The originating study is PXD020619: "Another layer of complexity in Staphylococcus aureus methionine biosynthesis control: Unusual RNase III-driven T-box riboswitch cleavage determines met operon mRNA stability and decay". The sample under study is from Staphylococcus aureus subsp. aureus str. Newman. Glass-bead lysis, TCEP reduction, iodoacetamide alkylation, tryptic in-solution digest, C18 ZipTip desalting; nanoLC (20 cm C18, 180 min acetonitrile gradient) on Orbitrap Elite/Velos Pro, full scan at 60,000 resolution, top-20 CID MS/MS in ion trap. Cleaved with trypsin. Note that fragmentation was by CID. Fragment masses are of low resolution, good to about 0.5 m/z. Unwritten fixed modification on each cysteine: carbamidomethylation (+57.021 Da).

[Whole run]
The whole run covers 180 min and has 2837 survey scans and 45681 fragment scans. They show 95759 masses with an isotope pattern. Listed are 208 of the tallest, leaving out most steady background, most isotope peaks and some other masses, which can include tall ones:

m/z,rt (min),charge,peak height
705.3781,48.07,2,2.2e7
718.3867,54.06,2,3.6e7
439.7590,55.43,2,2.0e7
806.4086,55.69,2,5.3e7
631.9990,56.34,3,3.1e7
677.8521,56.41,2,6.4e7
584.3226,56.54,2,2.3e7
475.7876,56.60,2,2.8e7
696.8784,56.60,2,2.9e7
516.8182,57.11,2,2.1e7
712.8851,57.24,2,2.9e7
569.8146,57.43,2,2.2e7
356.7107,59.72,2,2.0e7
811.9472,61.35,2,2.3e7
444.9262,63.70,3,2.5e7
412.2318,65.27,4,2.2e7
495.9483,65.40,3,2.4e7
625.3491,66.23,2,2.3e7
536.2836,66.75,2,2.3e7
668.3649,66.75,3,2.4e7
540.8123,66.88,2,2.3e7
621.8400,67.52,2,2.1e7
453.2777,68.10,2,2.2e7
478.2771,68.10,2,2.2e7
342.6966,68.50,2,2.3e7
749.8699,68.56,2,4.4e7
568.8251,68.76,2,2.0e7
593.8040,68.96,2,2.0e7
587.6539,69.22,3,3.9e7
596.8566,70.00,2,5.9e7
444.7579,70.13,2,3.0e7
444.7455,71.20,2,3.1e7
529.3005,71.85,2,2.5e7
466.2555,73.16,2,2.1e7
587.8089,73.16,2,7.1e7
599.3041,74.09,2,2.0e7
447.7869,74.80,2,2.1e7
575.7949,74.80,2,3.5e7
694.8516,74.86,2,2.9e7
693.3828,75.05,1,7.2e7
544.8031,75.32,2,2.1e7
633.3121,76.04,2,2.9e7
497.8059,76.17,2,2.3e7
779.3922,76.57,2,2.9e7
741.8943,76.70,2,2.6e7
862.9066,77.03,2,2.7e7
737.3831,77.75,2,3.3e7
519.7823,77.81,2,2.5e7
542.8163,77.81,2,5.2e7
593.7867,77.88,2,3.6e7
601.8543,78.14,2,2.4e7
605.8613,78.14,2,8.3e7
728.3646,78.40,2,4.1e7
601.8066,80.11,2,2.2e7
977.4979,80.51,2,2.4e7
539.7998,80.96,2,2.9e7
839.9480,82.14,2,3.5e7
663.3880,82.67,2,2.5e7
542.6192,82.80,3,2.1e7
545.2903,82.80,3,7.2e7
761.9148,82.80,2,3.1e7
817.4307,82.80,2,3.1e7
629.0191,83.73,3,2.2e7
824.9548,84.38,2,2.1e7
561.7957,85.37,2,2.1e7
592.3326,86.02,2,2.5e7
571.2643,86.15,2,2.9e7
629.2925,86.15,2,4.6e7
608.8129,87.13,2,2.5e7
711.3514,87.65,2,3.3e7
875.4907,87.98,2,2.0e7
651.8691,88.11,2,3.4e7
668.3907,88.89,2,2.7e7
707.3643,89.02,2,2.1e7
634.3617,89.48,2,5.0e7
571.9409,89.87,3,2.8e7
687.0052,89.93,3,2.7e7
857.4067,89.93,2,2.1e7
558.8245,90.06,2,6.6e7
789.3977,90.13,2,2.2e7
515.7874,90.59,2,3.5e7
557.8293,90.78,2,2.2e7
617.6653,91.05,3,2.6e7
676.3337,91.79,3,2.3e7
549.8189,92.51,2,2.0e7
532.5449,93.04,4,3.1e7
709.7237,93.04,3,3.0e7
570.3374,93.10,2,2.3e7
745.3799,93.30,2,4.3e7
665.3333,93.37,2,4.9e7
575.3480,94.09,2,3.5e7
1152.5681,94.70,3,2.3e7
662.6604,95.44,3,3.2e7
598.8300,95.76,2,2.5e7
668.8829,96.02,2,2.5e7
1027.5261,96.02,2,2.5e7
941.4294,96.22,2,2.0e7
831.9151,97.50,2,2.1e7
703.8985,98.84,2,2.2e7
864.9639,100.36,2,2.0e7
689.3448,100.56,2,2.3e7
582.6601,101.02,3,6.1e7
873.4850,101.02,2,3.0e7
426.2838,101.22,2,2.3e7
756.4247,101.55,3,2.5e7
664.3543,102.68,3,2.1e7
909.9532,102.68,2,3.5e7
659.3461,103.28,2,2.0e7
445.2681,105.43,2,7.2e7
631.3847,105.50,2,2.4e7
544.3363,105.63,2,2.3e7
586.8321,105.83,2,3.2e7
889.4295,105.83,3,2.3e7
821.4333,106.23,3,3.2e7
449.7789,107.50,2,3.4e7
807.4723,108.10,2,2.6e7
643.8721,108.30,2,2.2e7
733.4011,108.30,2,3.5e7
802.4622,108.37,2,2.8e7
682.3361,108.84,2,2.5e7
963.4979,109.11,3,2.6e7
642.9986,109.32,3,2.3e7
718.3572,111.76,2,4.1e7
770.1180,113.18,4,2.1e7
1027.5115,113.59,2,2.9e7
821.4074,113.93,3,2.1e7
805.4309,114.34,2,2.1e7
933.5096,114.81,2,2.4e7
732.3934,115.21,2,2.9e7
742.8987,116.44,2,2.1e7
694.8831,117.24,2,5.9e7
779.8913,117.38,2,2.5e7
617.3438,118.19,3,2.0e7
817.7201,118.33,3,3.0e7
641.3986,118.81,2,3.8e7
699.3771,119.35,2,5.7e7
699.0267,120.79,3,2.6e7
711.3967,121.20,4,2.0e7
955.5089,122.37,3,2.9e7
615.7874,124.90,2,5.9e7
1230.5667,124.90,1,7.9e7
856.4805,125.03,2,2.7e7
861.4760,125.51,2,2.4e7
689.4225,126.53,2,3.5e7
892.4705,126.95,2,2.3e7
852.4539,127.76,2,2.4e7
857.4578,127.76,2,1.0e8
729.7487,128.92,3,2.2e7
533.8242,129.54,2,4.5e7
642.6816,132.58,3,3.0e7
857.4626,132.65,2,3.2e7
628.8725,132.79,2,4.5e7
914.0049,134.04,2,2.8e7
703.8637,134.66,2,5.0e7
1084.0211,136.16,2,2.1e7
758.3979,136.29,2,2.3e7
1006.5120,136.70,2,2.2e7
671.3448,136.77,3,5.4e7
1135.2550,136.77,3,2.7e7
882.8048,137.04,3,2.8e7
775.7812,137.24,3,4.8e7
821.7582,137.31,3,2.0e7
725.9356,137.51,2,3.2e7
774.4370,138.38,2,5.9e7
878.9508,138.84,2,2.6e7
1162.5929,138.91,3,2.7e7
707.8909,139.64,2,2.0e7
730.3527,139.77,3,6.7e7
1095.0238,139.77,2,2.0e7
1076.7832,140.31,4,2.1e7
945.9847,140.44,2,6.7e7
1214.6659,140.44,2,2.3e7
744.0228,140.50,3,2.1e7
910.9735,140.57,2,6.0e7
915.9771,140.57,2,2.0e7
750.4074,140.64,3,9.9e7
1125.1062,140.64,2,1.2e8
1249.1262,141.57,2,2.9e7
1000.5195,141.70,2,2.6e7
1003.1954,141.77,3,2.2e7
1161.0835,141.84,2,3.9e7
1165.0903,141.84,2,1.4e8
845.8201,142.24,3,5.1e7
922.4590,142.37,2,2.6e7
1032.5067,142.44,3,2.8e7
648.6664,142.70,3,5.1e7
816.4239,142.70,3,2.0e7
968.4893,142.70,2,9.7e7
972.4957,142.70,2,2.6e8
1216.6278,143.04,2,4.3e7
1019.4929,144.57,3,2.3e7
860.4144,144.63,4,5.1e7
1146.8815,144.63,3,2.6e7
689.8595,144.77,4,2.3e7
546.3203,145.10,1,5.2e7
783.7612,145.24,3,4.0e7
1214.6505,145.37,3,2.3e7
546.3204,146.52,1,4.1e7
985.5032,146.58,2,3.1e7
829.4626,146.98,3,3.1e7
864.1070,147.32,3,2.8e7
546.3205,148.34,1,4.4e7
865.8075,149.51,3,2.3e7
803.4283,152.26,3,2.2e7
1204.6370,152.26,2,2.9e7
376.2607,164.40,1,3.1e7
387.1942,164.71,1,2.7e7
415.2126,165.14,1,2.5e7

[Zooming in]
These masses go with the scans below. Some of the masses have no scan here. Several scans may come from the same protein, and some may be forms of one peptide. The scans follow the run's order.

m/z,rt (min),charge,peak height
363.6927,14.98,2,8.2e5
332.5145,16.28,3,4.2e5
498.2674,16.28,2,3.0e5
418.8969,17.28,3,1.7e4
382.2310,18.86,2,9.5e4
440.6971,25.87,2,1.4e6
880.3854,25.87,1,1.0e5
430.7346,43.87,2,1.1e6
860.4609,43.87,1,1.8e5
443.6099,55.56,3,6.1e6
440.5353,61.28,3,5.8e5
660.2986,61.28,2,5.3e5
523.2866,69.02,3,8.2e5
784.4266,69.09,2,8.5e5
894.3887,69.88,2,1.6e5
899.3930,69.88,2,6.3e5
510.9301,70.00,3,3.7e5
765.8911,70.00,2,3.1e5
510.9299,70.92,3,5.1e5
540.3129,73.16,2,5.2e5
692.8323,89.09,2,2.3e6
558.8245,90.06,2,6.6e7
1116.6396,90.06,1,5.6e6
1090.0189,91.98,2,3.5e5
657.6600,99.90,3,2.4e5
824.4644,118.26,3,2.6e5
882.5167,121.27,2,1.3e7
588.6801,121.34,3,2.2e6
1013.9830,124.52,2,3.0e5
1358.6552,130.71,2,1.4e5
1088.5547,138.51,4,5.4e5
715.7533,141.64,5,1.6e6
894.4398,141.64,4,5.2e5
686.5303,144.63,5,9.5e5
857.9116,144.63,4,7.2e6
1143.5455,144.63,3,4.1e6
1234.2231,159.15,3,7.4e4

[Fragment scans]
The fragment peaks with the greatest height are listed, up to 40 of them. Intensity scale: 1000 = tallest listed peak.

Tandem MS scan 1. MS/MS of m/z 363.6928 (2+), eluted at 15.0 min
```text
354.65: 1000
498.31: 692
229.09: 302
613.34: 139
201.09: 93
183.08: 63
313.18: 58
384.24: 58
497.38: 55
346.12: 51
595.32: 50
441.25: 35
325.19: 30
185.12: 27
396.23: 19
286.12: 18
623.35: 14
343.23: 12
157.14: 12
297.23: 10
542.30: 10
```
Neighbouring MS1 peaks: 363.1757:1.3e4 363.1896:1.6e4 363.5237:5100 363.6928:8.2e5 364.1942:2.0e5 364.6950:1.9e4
What each peak is: 185.12: y1 | 201.09: a2 | 229.09: b2 | 286.12: b3 | 313.18: y2 | 325.19: b4-H2O | 343.23: b4 | 354.65: prec-H2O++ | 384.24: y3 | 396.23: b5-H2O | 441.25: y4 | 498.31: y5 | 542.30: b6 | 595.32: y6-H2O | 613.34: y6
Candidate: LDGGAQR[Label:13C(6)15N(4)]
Confidence: 0.99
From: Glyceraldehyde-3-phosphate dehydrogenase (gapA, P0A038)

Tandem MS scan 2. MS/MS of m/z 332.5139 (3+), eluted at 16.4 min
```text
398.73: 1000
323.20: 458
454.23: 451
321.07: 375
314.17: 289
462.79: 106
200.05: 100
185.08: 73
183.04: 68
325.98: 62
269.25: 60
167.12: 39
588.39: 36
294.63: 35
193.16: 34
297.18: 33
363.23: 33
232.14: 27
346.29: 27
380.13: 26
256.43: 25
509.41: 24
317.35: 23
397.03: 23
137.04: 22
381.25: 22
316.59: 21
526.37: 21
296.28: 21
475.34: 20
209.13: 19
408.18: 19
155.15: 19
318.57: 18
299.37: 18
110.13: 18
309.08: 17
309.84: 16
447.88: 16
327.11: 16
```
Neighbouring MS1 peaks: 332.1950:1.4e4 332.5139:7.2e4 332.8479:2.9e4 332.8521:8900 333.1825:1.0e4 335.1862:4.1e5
What each peak is: 200.05: b2 | 294.63: y6++ | 346.29: y4 | 363.23: y7++ | 398.73: y8++ | 462.79: y9++ | 475.34: y5 | 588.39: y6
Candidate: AQAHIEAGAK
Confidence: 0.99
From: Glyceraldehyde-3-phosphate dehydrogenase (gapA, P0A038)

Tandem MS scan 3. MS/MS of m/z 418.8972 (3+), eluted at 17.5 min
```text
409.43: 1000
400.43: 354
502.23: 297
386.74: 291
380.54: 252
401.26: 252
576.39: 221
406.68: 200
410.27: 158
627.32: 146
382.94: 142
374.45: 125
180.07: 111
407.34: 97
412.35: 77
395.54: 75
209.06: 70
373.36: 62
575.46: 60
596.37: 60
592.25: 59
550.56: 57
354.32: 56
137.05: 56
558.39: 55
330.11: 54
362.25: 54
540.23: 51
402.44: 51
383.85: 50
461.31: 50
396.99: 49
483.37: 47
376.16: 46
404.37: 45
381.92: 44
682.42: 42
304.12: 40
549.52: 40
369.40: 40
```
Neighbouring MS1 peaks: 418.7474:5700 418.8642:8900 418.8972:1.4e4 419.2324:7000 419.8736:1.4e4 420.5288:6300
What each peak is: 354.32: y4 | 380.54: y11+++ | 386.74: b7++ | 483.37: y5 | 502.23: y10++ | 596.37: y6
Candidate: DK[Label:13C(6)15N(2)]AQAHIEAGAK[Label:13C(6)15N(2)]
Confidence: 0.75
Alternatives: other (confidence 0.25)
From: Glyceraldehyde-3-phosphate dehydrogenase (gapA, P0A038), if the peptide is right

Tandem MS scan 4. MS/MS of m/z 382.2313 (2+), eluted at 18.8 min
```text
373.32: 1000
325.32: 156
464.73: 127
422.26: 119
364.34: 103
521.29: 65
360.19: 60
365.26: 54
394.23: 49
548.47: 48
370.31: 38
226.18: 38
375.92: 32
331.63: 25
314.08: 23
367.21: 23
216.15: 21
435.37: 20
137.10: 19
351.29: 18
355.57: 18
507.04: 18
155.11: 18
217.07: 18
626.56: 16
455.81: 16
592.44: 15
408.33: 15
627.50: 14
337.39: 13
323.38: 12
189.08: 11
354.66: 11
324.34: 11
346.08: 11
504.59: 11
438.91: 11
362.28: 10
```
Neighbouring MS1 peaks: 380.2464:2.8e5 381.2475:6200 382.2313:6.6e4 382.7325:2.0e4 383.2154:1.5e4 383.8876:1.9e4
What each peak is: 325.32: y3 | 373.32: prec-H2O++ | 422.26: b4-NH3
Candidate: QPNVVAK[Label:13C(6)15N(2)]
Confidence: 0.85
Alternatives: other (confidence 0.15)
From: Alkaline shock response membrane anchor protein AmaP (NWMN_2088, A0A0H3K9V4)

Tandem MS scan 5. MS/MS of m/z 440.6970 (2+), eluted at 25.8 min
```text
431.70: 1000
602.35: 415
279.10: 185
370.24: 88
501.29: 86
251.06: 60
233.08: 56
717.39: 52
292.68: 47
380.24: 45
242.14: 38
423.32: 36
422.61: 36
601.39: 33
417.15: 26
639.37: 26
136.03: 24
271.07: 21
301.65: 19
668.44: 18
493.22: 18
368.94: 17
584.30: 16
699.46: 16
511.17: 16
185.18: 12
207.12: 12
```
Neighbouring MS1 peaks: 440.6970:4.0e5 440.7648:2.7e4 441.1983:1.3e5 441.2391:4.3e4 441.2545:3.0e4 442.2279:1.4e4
What each peak is: 185.18: y1 | 242.14: y2 | 279.10: b2 | 292.68: y5-H2O++ | 370.24: y3 | 380.24: b3 | 431.70: prec-H2O++ | 493.22: b4-H2O | 501.29: y4 | 584.30: y5-H2O | 602.35: y5 | 639.37: b5 | 717.39: y6
Candidate: YDTMQGR[Label:13C(6)15N(4)]
Confidence: 0.99
From: Glyceraldehyde-3-phosphate dehydrogenase (gapA, P0A038)

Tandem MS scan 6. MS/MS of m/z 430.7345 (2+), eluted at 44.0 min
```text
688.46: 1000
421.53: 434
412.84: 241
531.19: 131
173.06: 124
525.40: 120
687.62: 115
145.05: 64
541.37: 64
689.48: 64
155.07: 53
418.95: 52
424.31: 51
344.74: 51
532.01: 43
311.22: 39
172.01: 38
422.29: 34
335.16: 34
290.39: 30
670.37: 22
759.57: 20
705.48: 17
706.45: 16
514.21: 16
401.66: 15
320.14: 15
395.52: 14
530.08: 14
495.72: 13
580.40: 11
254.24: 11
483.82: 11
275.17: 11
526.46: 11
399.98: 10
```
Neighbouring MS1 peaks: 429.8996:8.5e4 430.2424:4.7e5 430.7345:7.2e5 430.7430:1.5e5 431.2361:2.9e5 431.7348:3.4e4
What each peak is: 145.05: a2 | 173.06: b2 | 344.74: y6++ | 421.53: prec-H2O++ | 541.37: y5 | 670.37: y6-H2O | 688.46: y6 | 689.48: y6 iso1
Candidate: TAFDTVAK[Label:13C(6)15N(2)]
Confidence: 0.95
From: Alkaline shock response membrane anchor protein AmaP (NWMN_2088, A0A0H3K9V4)

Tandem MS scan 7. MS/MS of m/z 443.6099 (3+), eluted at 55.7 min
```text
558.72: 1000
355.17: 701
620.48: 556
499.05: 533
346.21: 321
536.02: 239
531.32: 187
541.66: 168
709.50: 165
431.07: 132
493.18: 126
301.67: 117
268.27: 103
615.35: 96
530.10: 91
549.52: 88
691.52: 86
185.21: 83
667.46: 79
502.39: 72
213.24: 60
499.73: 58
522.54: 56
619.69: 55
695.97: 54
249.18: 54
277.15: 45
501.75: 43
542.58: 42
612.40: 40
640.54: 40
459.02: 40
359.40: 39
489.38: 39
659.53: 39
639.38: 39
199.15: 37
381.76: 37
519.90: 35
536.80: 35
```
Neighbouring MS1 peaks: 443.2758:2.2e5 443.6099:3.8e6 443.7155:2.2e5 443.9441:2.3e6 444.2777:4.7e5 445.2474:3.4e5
What each peak is: 268.27: y2 | 355.17: y7++ | 359.40: b7++ | 531.32: b11++ | 549.52: b5 | 612.40: y6 | 620.48: b6 | 709.50: y7
Candidate: K[Label:13C(6)15N(2)]VLISAPATGDLK[Label:13C(6)15N(2)]
Confidence: 0.45
Alternatives: other (confidence 0.55)
From: Glyceraldehyde-3-phosphate dehydrogenase (gapA, P0A038), if the peptide is right

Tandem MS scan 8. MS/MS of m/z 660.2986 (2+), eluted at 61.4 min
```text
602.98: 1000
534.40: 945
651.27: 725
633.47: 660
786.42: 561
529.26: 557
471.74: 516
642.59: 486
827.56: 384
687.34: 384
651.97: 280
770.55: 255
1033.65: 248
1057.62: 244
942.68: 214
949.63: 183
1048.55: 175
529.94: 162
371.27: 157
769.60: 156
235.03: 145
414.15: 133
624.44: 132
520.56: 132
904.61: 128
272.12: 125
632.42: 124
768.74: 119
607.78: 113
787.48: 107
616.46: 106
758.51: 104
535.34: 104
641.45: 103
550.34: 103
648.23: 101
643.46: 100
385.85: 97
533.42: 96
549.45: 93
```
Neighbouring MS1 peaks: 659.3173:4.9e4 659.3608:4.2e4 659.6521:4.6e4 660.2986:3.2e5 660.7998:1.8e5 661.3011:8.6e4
What each peak is: 371.27: y3 | 385.85: y6++ | 471.74: y8++ | 529.26: y9++ | 534.40: y4 | 535.34: y4 iso1 | 550.34: b5 | 602.98: y10++ | 616.46: y5-NH3 | 633.47: y5 | 651.27: prec-H2O++ | 687.34: b6 | 770.55: y6 | 786.42: b7 | 787.48: b7 iso1 | 827.56: y7 | 942.68: y8 | 949.63: b8 | 1048.55: b9 | 1057.62: y9
Candidate: DFDDGHVYVSR[Label:13C(6)15N(4)]
Confidence: 0.99
From: Alkaline shock response membrane anchor protein AmaP (NWMN_2088, A0A0H3K9V4)

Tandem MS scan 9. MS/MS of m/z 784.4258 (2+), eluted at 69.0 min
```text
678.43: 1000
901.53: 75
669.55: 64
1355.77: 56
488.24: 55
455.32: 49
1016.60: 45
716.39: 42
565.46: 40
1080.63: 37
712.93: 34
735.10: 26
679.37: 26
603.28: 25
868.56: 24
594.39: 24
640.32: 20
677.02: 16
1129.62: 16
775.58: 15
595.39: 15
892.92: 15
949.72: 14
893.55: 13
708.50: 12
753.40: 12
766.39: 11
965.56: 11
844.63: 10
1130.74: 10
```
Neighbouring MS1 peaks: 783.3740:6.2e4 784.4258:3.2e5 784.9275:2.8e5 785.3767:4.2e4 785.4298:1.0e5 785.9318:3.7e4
What each peak is: 488.24: y5 | 565.46: y11++ | 603.28: y6 | 669.55: y13-H2O++ | 678.43: y13++ | 716.39: y7 | 735.10: y14++ | 901.53: y9 | 965.56: b9 | 1016.60: y10 | 1080.63: b10 | 1355.77: y13
Candidate: VIPEIDGKLDGGAQR
Confidence: 0.99
From: Glyceraldehyde-3-phosphate dehydrogenase (gapA, P0A038)

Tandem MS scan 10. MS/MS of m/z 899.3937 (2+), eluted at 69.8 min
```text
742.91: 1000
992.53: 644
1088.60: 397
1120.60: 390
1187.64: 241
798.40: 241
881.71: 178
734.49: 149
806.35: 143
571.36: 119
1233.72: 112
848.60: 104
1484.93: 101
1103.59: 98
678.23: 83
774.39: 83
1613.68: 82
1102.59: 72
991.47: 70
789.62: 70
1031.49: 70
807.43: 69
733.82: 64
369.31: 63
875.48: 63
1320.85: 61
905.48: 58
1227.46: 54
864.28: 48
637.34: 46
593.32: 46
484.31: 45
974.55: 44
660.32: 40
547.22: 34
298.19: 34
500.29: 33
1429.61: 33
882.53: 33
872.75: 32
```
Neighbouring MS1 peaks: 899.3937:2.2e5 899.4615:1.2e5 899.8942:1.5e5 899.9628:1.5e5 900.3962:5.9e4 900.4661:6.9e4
What each peak is: 298.19: y2 | 369.31: y3 | 484.31: y4 | 547.22: b5-H2O | 571.36: y5 | 660.32: b6-H2O | 678.23: b6 | 734.49: y6 | 798.40: y14++ | 806.35: b7 | 807.43: b7 iso1 | 848.60: y7 | 875.48: b8-H2O | 905.48: y8 | 974.55: y9-H2O | 992.53: y9 | 1102.59: y10-H2O | 1103.59: y10-NH3 | 1120.60: y10 | 1227.46: b11 | 1233.72: y11 | 1320.85: y12 | 1429.61: b13 | 1613.68: b15
Candidate: MADCSLQSGNYSDAIR[Label:13C(6)15N(4)]
Confidence: 0.99
From: Uncharacterized protein (NWMN_1374, A0A0H3KCT4)

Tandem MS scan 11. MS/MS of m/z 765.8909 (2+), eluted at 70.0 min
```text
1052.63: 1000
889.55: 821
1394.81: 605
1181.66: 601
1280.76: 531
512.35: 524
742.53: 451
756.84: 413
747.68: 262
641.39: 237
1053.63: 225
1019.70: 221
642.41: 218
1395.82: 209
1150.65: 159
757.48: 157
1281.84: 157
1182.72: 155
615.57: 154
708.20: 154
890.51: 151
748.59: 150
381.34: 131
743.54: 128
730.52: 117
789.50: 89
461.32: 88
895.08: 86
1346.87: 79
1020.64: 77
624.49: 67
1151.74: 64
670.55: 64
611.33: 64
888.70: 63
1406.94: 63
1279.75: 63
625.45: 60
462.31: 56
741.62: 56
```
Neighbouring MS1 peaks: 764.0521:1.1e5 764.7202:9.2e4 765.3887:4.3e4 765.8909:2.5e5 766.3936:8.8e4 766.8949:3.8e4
What each peak is: 381.34: y3 | 461.32: b4-H2O | 512.35: y4 | 615.57: b10-H2O++ | 641.39: y5 | 642.41: b5 | 742.53: y6 | 743.54: y6 iso1 | 756.84: prec-H2O++ | 789.50: b6 | 889.55: y7 | 1019.70: b8 | 1020.64: b8 iso1 | 1052.63: y8 | 1053.63: y8 iso1 | 1150.65: b9 | 1151.74: b9 iso1 | 1181.66: y9 | 1182.72: y9 iso1 | 1280.76: y10 | 1281.84: y10 iso1 | 1346.87: b11 | 1394.81: y11 | 1395.82: y11 iso1
Candidate: K[Label:13C(6)15N(2)]NVEYFTEMPVR[Label:13C(6)15N(4)]
Confidence: 0.99
From: Alkaline shock response membrane anchor protein AmaP (NWMN_2088, A0A0H3K9V4)

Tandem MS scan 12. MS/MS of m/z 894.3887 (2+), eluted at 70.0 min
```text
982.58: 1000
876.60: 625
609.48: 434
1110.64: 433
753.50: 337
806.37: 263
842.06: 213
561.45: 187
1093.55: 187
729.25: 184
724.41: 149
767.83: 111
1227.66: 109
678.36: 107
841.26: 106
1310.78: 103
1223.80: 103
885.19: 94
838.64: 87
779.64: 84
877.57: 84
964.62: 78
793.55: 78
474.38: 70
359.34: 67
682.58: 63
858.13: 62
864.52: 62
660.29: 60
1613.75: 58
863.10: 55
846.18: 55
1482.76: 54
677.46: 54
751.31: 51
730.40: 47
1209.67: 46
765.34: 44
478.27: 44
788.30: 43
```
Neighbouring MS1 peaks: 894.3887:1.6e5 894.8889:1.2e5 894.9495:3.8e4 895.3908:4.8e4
Against scan 10, this peptide measures about 10.01 Da lighter. Recurring here: that scan's b6, b7, b11 and b15. Shifted by that mass: scan 10's y3 to 359.34, y4 to 474.38, y5 to 561.45, y6 to 724.41, y7 to 838.64.
What each peak is: 359.34: y3 | 474.38: y4 | 478.27: b4 | 561.45: y5 | 660.29: b6-H2O | 678.36: b6 | 724.41: y6 | 788.30: b7-H2O | 793.55: y14++ | 806.37: b7 | 838.64: y7 | 964.62: y9-H2O | 982.58: y9 | 1093.55: y10-NH3 | 1110.64: y10 | 1209.67: b11-H2O | 1223.80: y11 | 1227.66: b11 | 1310.78: y12 | 1482.76: b14-H2O | 1613.75: b15
Candidate: MADCSLQSGNYSDAIR
Confidence: 0.99
From: Uncharacterized protein (NWMN_1374, A0A0H3KCT4)

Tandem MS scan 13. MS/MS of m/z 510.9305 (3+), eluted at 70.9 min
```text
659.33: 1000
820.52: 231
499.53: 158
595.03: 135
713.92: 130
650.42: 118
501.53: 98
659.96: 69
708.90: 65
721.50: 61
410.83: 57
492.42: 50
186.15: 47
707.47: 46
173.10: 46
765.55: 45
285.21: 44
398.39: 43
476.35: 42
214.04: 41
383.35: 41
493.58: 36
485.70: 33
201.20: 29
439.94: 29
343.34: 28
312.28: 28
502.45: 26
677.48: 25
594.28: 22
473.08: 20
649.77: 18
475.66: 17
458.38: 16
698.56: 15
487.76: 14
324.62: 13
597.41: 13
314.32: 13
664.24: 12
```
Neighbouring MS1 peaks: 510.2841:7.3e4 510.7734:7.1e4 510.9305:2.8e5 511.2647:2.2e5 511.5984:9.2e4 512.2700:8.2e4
What each peak is: 186.15: a2 | 214.04: b2 | 343.34: b3 | 499.53: y4-H2O or b8-NH3++ | 595.03: y9++ | 650.42: y10-H2O++ | 659.33: y10++ | 708.90: y11++
Candidate: NVEYFTEMPVR[Label:13C(6)15N(4)]K[Label:13C(6)15N(2)]
Confidence: 0.60
Alternatives: other (confidence 0.40)
From: Alkaline shock response membrane anchor protein AmaP (NWMN_2088, A0A0H3K9V4), if the peptide is right

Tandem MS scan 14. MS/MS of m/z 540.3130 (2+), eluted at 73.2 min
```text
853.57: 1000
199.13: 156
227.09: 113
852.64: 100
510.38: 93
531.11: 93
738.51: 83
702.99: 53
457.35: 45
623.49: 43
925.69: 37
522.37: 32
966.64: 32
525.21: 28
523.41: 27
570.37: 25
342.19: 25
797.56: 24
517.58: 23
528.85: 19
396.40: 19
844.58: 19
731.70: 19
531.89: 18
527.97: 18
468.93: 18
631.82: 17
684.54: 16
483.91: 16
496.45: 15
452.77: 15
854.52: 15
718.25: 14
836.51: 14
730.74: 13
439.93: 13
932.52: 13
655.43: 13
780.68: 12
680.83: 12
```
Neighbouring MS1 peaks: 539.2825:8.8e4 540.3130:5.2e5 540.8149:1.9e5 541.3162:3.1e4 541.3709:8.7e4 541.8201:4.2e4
What each peak is: 199.13: a2 | 227.09: b2 | 342.19: b3 | 396.40: y3 | 457.35: b4 | 510.38: y4 | 531.11: prec-H2O++ | 570.37: b5 | 623.49: y5 | 738.51: y6 | 797.56: b7 | 853.57: y7 | 854.52: y7 iso1 | 925.69: b8 | 966.64: y8
Candidate: LIDDINLQK[Label:13C(6)15N(2)]
Confidence: 0.99
From: Uncharacterized protein (NWMN_1374, A0A0H3KCT4)

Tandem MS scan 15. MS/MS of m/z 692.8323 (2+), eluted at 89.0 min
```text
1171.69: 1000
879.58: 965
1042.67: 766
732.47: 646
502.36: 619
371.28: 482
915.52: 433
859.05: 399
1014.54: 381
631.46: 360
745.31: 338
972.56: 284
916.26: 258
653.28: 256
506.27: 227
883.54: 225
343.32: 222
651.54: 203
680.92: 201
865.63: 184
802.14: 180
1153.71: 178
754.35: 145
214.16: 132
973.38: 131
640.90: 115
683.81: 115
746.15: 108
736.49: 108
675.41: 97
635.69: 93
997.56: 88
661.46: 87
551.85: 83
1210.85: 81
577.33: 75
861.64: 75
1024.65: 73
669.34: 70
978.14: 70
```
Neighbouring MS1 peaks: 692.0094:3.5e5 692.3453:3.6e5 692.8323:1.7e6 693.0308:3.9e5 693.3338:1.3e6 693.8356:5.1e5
What each peak is: 214.16: b2 | 343.32: b3 | 371.28: y3 | 502.36: y4 | 506.27: b4 | 577.33: y9-H2O++ | 631.46: y5 | 653.28: b5 | 683.81: prec-H2O++ | 732.47: y6 | 736.49: b6-H2O | 754.35: b6 | 861.64: y7-H2O | 865.63: b7-H2O | 879.58: y7 | 883.54: b7 | 997.56: b8-NH3 | 1014.54: b8 | 1024.65: y8-H2O | 1042.67: y8 | 1153.71: y9-H2O | 1171.69: y9 | 1210.85: b10
Candidate: NVEYFTEMPVR
Confidence: 0.99
From: Alkaline shock response membrane anchor protein AmaP (NWMN_2088, A0A0H3K9V4)

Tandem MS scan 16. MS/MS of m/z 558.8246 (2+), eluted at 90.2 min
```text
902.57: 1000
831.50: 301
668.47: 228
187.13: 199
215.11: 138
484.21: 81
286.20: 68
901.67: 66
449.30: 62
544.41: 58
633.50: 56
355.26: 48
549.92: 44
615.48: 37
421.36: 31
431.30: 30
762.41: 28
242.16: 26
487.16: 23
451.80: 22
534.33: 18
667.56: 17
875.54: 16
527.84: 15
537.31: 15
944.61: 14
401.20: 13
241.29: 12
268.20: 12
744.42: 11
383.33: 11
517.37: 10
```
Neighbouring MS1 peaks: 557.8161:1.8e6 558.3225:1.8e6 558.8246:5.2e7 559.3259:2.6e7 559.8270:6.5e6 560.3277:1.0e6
What each peak is: 187.13: a2 | 215.11: b2 | 242.16: y2 | 268.20: b3-H2O | 286.20: b3 | 355.26: y3 | 421.36: a4 | 431.30: b4-H2O | 449.30: b4 | 451.80: y8++ | 484.21: y4 | 537.31: y5-H2O | 544.41: b5-H2O | 549.92: prec-H2O++ | 615.48: b6-H2O | 633.50: b6 | 668.47: y6 | 744.42: b7-H2O | 762.41: b7 | 831.50: y7 | 875.54: b8 | 902.57: y8
Candidate: TLAYLAELSK[Label:13C(6)15N(2)]
Confidence: 0.99
From: Glyceraldehyde-3-phosphate dehydrogenase (gapA, P0A038)

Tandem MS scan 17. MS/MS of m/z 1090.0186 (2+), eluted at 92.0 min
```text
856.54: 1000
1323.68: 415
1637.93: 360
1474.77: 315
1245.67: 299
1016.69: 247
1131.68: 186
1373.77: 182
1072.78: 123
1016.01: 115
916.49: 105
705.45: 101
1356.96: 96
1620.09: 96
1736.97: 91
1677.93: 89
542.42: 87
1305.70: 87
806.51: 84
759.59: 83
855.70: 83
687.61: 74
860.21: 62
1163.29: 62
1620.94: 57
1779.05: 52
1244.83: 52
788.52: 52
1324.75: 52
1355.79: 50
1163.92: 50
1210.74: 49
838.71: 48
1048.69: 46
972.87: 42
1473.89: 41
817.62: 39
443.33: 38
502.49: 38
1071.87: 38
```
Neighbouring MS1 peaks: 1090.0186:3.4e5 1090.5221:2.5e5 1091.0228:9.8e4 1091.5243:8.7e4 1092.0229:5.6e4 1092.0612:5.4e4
What each peak is: 443.33: b4 | 502.49: y4 | 542.42: b5 | 705.45: b6 | 759.59: y6 | 788.52: b7-H2O | 806.51: b7 | 838.71: y7-H2O | 856.54: y7 | 860.21: y14-H2O++ | 916.49: b8-H2O | 1016.69: y8 | 1048.69: b9 | 1131.68: y9 | 1163.92: b10 | 1245.67: y10 | 1305.70: b11-H2O | 1323.68: b11 | 1324.75: b11 iso1 | 1355.79: y11-H2O | 1373.77: y11 | 1474.77: y12 | 1637.93: y13 | 1677.93: b14 | 1736.97: y14 | 1779.05: b15
Candidate: SEIIVYTQNDCPPCTFVK[Label:13C(6)15N(2)]
Confidence: 0.99
From: Redoxin faimily protein NrdH (nrdH, A0A0H3KC34)

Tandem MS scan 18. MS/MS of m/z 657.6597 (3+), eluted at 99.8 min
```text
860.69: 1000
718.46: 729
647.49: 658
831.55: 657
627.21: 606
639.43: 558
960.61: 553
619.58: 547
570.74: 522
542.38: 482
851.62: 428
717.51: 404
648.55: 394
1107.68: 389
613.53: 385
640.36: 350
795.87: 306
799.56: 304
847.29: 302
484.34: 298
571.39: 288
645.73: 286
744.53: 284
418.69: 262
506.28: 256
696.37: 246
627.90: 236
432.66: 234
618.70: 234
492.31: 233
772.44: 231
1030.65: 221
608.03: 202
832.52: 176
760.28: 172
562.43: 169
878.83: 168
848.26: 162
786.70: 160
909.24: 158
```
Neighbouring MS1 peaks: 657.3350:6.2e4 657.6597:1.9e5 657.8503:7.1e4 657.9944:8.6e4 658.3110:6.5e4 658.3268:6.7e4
What each peak is: 418.69: b10+++ | 484.34: y4 | 506.28: b8++ | 570.74: b9++ | 647.49: y5 | 696.37: y11++ | 717.51: b6 | 718.46: y6 | 744.53: b12++ | 760.28: y12++ | 795.87: y13++ | 831.55: y7 | 832.52: y7 iso1 | 860.69: y14++ | 909.24: b15++ | 960.61: y8 | 1107.68: y9
Candidate: DK[Label:13C(6)15N(2)]EAQHFFELAYPTMK[Label:13C(6)15N(2)]
Confidence: 0.99
From: Uncharacterized protein (NWMN_1374, A0A0H3KCT4)

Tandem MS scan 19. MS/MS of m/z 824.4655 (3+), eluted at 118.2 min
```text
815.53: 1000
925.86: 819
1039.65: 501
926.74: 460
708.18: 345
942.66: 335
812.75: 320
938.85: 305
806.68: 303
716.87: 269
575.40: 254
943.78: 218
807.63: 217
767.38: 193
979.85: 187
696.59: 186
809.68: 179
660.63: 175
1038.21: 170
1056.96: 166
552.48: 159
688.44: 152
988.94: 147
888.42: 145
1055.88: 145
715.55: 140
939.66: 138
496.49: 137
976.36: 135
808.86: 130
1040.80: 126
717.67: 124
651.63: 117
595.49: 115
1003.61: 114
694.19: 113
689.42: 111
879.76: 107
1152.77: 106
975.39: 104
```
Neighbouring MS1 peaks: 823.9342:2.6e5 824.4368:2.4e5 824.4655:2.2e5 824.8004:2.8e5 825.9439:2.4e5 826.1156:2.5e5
What each peak is: 496.49: y4 | 595.49: y5 | 651.63: b14-H2O++ | 660.63: b14++ | 696.59: y6 | 809.68: y7 | 879.76: b18-H2O++ | 938.85: y8 | 939.66: y8 iso1 | 979.85: b20-H2O++ | 988.94: b20++ | 1003.61: b10 | 1038.21: b21++ | 1039.65: y9 | 1040.80: y9 iso1 | 1152.77: y10
Candidate: LDGGAQR[Label:13C(6)15N(4)]VPVATGSLTELTVVLEK[Label:13C(6)15N(2)]
Confidence: 0.90
From: Glyceraldehyde-3-phosphate dehydrogenase (gapA, P0A038)

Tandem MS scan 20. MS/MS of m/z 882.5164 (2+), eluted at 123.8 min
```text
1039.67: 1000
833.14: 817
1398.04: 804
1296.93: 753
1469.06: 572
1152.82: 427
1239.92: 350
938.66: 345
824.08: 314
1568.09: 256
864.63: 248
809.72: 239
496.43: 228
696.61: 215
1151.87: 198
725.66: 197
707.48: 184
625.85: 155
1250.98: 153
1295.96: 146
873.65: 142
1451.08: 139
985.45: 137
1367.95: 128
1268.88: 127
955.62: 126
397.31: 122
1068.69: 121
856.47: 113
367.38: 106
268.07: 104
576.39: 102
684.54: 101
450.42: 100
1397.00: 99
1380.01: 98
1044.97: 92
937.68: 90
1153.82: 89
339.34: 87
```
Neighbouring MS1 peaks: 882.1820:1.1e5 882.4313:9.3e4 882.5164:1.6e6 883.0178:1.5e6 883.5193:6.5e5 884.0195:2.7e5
Against scan 19, the neutral mass is about 707.36 Da lighter. Shared peaks include that scan's y4, y6, y7, y8, y9 and y10.
What each peak is: 339.34: a4 | 367.38: b4 | 397.31: y3 | 450.42: b5-H2O | 496.43: y4 | 696.61: y6 | 707.48: b8-H2O | 725.66: b8 | 809.72: y7 | 833.14: y16++ | 873.65: prec-H2O++ | 937.68: b10-H2O | 938.66: y8 | 955.62: b10 | 1039.67: y9 | 1068.69: b11 | 1151.87: b12-H2O | 1152.82: y10 | 1153.82: y10 iso1 | 1239.92: y11 | 1268.88: b13 | 1296.93: y12 | 1367.95: b14 | 1380.01: y13-H2O | 1398.04: y13 | 1451.08: y14-H2O | 1469.06: y14 | 1568.09: y15
Candidate: VPVATGSLTELTVVLEK[Label:13C(6)15N(2)]
Confidence: 0.99
From: Glyceraldehyde-3-phosphate dehydrogenase (gapA, P0A038)

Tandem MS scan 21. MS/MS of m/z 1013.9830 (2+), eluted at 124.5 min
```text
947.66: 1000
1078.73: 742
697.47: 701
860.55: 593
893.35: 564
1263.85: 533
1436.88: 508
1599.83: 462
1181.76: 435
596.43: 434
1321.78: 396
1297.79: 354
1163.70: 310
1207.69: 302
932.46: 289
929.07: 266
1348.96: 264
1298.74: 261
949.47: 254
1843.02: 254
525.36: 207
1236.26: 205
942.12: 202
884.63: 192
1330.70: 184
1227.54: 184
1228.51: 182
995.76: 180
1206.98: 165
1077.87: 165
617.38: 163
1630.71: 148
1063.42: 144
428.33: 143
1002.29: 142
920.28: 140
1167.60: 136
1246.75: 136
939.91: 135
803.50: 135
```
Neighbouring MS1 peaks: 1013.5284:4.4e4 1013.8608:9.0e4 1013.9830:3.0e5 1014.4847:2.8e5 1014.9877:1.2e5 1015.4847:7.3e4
What each peak is: 428.33: b4 | 525.36: y4 | 596.43: y5 | 697.47: y6 | 803.50: b7-NH3 | 860.55: y7 | 884.63: y14-H2O++ | 893.35: y14++ | 920.28: y15-H2O++ | 929.07: y15++ | 932.46: b8-NH3 | 947.66: y8 | 949.47: b8 | 1063.42: b9-NH3 | 1078.73: y9 | 1167.60: b10 | 1207.69: y10 | 1321.78: y11 | 1330.70: b11 | 1436.88: y12 | 1599.83: y13 | 1630.71: b14 | 1843.02: b16
Candidate: VAAWYDNEMSYTAQLVR[Label:13C(6)15N(4)]
Confidence: 0.99
From: Glyceraldehyde-3-phosphate dehydrogenase (gapA, P0A038)

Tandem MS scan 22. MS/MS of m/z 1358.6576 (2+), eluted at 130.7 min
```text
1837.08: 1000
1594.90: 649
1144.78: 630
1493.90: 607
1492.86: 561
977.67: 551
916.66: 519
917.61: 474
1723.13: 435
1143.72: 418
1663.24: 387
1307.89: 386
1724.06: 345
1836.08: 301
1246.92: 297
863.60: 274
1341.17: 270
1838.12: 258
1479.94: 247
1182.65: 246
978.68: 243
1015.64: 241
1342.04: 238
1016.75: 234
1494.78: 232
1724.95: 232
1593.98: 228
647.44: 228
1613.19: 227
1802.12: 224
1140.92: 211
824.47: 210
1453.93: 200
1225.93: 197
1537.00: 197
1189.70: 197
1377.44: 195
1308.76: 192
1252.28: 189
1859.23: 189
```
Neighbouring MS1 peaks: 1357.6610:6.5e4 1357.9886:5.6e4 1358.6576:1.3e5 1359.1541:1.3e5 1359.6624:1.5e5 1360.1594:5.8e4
What each peak is: 863.60: b8-H2O | 916.66: y8 | 1015.64: y9 | 1143.72: y10 | 1492.86: y13 | 1493.90: y13 iso1 | 1593.98: y14 | 1723.13: y15 | 1724.06: y15 iso1 | 1836.08: y16
Candidate: ATSEYETVLETGEYQVNGVNLFSR[Label:13C(6)15N(4)]
Confidence: 0.80
Alternatives: other (confidence 0.20)
From: Uncharacterized protein (NWMN_1374, A0A0H3KCT4), if the peptide is right

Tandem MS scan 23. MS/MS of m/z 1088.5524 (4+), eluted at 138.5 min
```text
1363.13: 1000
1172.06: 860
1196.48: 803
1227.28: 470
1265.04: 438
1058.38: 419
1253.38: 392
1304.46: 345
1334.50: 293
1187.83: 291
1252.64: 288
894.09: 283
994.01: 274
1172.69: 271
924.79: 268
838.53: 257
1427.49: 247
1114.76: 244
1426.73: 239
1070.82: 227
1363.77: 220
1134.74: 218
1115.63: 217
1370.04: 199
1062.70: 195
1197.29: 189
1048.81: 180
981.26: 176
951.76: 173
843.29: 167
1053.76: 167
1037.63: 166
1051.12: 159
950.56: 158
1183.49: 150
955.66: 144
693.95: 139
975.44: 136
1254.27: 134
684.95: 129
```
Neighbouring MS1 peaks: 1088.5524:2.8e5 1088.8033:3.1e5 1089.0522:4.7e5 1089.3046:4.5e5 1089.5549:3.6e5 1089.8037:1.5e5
What each peak is: 693.95: b12++ | 838.53: y8 | 843.29: b15++ | 894.09: y15++ | 924.79: b16++ | 950.56: y16++ | 951.76: y24+++ | 981.26: b17++ | 994.01: y17++ | 1053.76: b18-H2O++ | 1058.38: y18++ | 1062.70: b18++ | 1114.76: y19++ | 1172.06: b29+++ | 1183.49: b20++ | 1196.48: y20++ | 1252.64: y21++ | 1265.04: y32+++ | 1304.46: b33+++ | 1334.50: y22++ | 1363.13: y23++ | 1370.04: y35+++ | 1426.73: y24++
Candidate: IMTTLLSK[Label:13C(6)15N(2)]DPDYIQGYLYLQSLYENEK[Label:13C(6)15N(2)]NYPDAIETGK[Label:13C(6)15N(2)]
Confidence: 0.90
From: Uncharacterized protein (NWMN_1374, A0A0H3KCT4)

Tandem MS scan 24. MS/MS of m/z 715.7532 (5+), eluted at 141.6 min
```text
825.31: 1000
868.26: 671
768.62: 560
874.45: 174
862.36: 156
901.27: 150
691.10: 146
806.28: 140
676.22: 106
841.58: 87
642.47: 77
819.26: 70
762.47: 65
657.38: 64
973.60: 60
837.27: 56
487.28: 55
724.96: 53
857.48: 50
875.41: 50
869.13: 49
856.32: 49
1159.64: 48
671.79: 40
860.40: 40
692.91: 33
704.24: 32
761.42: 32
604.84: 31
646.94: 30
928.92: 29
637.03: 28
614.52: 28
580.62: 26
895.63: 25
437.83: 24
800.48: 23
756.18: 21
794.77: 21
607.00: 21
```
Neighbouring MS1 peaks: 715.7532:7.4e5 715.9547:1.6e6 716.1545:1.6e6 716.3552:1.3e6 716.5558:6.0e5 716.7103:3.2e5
What each peak is: 607.00: y10++ | 676.22: a6 | 691.10: y18+++ | 692.91: y12++ | 704.24: b6 | 761.42: b7 | 768.62: y20+++ | 806.28: y21+++ | 825.31: y22+++ or y14++ | 857.48: b8-NH3 | 862.36: y23-H2O+++ | 868.26: y23+++ | 874.45: b8 | 875.41: b8 iso1 | 901.27: y24+++ | 973.60: b9 | 1159.64: b11
Candidate: VLNDDFGLVEGLMTTIHAYTGDQNTQDAPHR[Label:13C(6)15N(4)]K[Label:13C(6)15N(2)]
Confidence: 0.90
From: Glyceraldehyde-3-phosphate dehydrogenase (gapA, P0A038)

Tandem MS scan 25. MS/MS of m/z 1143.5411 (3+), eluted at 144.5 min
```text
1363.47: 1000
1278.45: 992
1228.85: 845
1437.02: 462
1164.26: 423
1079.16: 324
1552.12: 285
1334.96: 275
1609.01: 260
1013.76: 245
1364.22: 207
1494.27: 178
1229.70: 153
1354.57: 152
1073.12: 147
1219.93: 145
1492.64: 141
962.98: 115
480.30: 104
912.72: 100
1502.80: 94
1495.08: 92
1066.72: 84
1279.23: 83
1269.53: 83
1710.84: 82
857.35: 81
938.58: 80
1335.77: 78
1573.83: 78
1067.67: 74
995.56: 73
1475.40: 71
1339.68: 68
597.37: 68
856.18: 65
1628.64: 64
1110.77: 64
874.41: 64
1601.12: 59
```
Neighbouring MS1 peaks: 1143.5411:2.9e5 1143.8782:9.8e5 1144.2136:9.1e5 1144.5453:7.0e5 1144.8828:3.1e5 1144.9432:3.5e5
What each peak is: 480.30: y4 | 856.18: y15++ | 874.41: b8 | 912.72: y16++ | 938.58: y8 | 962.98: y17++ | 1013.76: y18++ | 1066.72: y9 | 1073.12: y29+++ | 1079.16: y19++ | 1110.77: y30+++ | 1164.26: y21++ | 1219.93: y22-H2O++ | 1228.85: y22++ | 1269.53: y23-H2O++ or y23-NH3++ | 1278.45: y23++ | 1334.96: y24++ | 1339.68: y12 | 1354.57: y25-H2O++ or y25-NH3++ | 1363.47: y25++ | 1437.02: y26++ | 1475.40: b27++ | 1494.27: y27++ | 1502.80: y13 | 1552.12: y28++ | 1573.83: y14 | 1609.01: y29++ | 1710.84: y15
Candidate: VLNDDFGLVEGLMTTIHAYTGDQNTQDAPHR
Confidence: 0.99
From: Glyceraldehyde-3-phosphate dehydrogenase (gapA, P0A038)

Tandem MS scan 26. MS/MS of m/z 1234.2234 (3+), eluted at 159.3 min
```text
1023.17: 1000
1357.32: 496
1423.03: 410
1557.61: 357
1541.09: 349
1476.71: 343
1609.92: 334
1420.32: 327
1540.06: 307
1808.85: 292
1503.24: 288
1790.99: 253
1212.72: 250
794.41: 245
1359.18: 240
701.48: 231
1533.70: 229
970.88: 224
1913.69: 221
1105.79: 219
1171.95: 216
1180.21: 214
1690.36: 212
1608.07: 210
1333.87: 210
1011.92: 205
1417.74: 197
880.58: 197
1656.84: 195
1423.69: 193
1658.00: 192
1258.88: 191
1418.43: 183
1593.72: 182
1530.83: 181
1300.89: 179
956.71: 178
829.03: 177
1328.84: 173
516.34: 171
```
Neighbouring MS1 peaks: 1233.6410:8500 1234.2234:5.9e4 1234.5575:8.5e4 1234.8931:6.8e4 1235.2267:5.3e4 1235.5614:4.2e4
What each peak is: 516.34: b5 | 701.48: y6 | 829.03: y15++ or b15++ | 1023.17: y19++ or b19++ | 1105.79: y10 | 1357.32: y25-H2O++ | 1418.43: b27-H2O++ | 1557.61: b14 or y14 | 1593.72: b30++ or y29++ | 1656.84: y15 or b15
Candidate: NASNESFGYTEDEIVSSDVVGMTYGSLFDATQTR[Label:13C(6)15N(4)]
Confidence: 0.60
Alternatives: other (confidence 0.40)
From: Glyceraldehyde-3-phosphate dehydrogenase (gapA, P0A038), if the peptide is right

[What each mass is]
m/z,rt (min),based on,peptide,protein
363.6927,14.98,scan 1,LDGGAQR[Label:13C(6)15N(4)],gapA
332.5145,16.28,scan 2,AQAHIEAGAK,gapA
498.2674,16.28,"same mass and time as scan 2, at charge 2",AQAHIEAGAK,gapA
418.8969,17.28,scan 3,DK[Label:13C(6)15N(2)]AQAHIEAGAK[Label:13C(6)15N(2)] (uncertain),"gapA, if the peptide is right"
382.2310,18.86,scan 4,QPNVVAK[Label:13C(6)15N(2)],Alkaline shock response membrane anchor protein AmaP (A0A0H3K9V4)
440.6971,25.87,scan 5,YDTMQGR[Label:13C(6)15N(4)],gapA
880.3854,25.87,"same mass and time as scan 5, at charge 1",YDTMQGR[Label:13C(6)15N(4)],gapA
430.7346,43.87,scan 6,TAFDTVAK[Label:13C(6)15N(2)],Alkaline shock response membrane anchor protein AmaP (A0A0H3K9V4)
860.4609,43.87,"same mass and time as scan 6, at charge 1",TAFDTVAK[Label:13C(6)15N(2)],Alkaline shock response membrane anchor protein AmaP (A0A0H3K9V4)
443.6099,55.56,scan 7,K[Label:13C(6)15N(2)]VLISAPATGDLK[Label:13C(6)15N(2)] (only a guess),"gapA, if the peptide is right"
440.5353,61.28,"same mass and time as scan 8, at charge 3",DFDDGHVYVSR[Label:13C(6)15N(4)],Alkaline shock response membrane anchor protein AmaP (A0A0H3K9V4)
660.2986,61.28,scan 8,DFDDGHVYVSR[Label:13C(6)15N(4)],Alkaline shock response membrane anchor protein AmaP (A0A0H3K9V4)
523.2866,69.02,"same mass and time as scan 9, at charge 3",VIPEIDGKLDGGAQR,gapA
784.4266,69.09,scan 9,VIPEIDGKLDGGAQR,gapA
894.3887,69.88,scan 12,MADCSLQSGNYSDAIR,Uncharacterized protein (A0A0H3KCT4)
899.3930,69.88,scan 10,MADCSLQSGNYSDAIR[Label:13C(6)15N(4)],Uncharacterized protein (A0A0H3KCT4)
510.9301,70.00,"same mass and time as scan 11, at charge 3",K[Label:13C(6)15N(2)]NVEYFTEMPVR[Label:13C(6)15N(4)],Alkaline shock response membrane anchor protein AmaP (A0A0H3K9V4)
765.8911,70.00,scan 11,K[Label:13C(6)15N(2)]NVEYFTEMPVR[Label:13C(6)15N(4)],Alkaline shock response membrane anchor protein AmaP (A0A0H3K9V4)
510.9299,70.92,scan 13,NVEYFTEMPVR[Label:13C(6)15N(4)]K[Label:13C(6)15N(2)] (uncertain),"Alkaline shock response membrane anchor protein AmaP (A0A0H3K9V4), if the peptide is right"
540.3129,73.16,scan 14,LIDDINLQK[Label:13C(6)15N(2)],Uncharacterized protein (A0A0H3KCT4)
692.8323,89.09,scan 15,NVEYFTEMPVR,Alkaline shock response membrane anchor protein AmaP (A0A0H3K9V4)
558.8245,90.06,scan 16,TLAYLAELSK[Label:13C(6)15N(2)],gapA
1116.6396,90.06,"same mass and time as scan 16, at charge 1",TLAYLAELSK[Label:13C(6)15N(2)],gapA
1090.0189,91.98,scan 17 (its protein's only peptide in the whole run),SEIIVYTQNDCPPCTFVK[Label:13C(6)15N(2)],nrdH (rests on one peptide)
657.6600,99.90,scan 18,DK[Label:13C(6)15N(2)]EAQHFFELAYPTMK[Label:13C(6)15N(2)],Uncharacterized protein (A0A0H3KCT4)
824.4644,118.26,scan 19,LDGGAQR[Label:13C(6)15N(4)]VPVATGSLTELTVVLEK[Label:13C(6)15N(2)],gapA
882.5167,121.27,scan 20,VPVATGSLTELTVVLEK[Label:13C(6)15N(2)],gapA
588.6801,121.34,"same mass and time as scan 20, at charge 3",VPVATGSLTELTVVLEK[Label:13C(6)15N(2)],gapA
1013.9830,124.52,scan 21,VAAWYDNEMSYTAQLVR[Label:13C(6)15N(4)],gapA
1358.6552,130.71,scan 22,ATSEYETVLETGEYQVNGVNLFSR[Label:13C(6)15N(4)] (uncertain),"Uncharacterized protein (A0A0H3KCT4), if the peptide is right"
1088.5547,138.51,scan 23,IMTTLLSK[Label:13C(6)15N(2)]DPDYIQGYLYLQSLYENEK[Label:13C(6)15N(2)]NYPDAIETGK[Label:13C(6)15N(2)],Uncharacterized protein (A0A0H3KCT4)
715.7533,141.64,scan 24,VLNDDFGLVEGLMTTIHAYTGDQNTQDAPHR[Label:13C(6)15N(4)]K[Label:13C(6)15N(2)],gapA
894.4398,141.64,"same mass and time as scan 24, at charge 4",VLNDDFGLVEGLMTTIHAYTGDQNTQDAPHR[Label:13C(6)15N(4)]K[Label:13C(6)15N(2)],gapA
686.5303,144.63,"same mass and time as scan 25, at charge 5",VLNDDFGLVEGLMTTIHAYTGDQNTQDAPHR,gapA
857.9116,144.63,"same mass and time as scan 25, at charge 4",VLNDDFGLVEGLMTTIHAYTGDQNTQDAPHR,gapA
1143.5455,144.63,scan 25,VLNDDFGLVEGLMTTIHAYTGDQNTQDAPHR,gapA
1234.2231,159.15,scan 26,NASNESFGYTEDEIVSSDVVGMTYGSLFDATQTR[Label:13C(6)15N(4)] (uncertain),"gapA, if the peptide is right"

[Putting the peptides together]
- Scans 1, 2, 5, 9, 16, 19, 20, 21, 24 and 25: 10 peptides of Glyceraldehyde-3-phosphate dehydrogenase (gapA, P0A038). These scans cover residues 47-53, 106-115, 162-193, 220-251 and 310-336 of its 336 residues. Scans 3, 7 and 26 may belong here too.
- Scans 4, 6, 8, 11 and 15: 5 peptides of Alkaline shock response membrane anchor protein AmaP (NWMN_2088, A0A0H3K9V4). These scans cover residues 82-92, 98-105, 111-117 and 154-165 of its 182 residues. Scan 13 may belong here too.
- Scans 10, 12, 14, 18 and 23: 4 peptides of Uncharacterized protein (NWMN_1374, A0A0H3KCT4). These scans cover residues 7-15, 173-188, 222-258 and 351-366 of its 414 residues. Scan 22 may belong here too.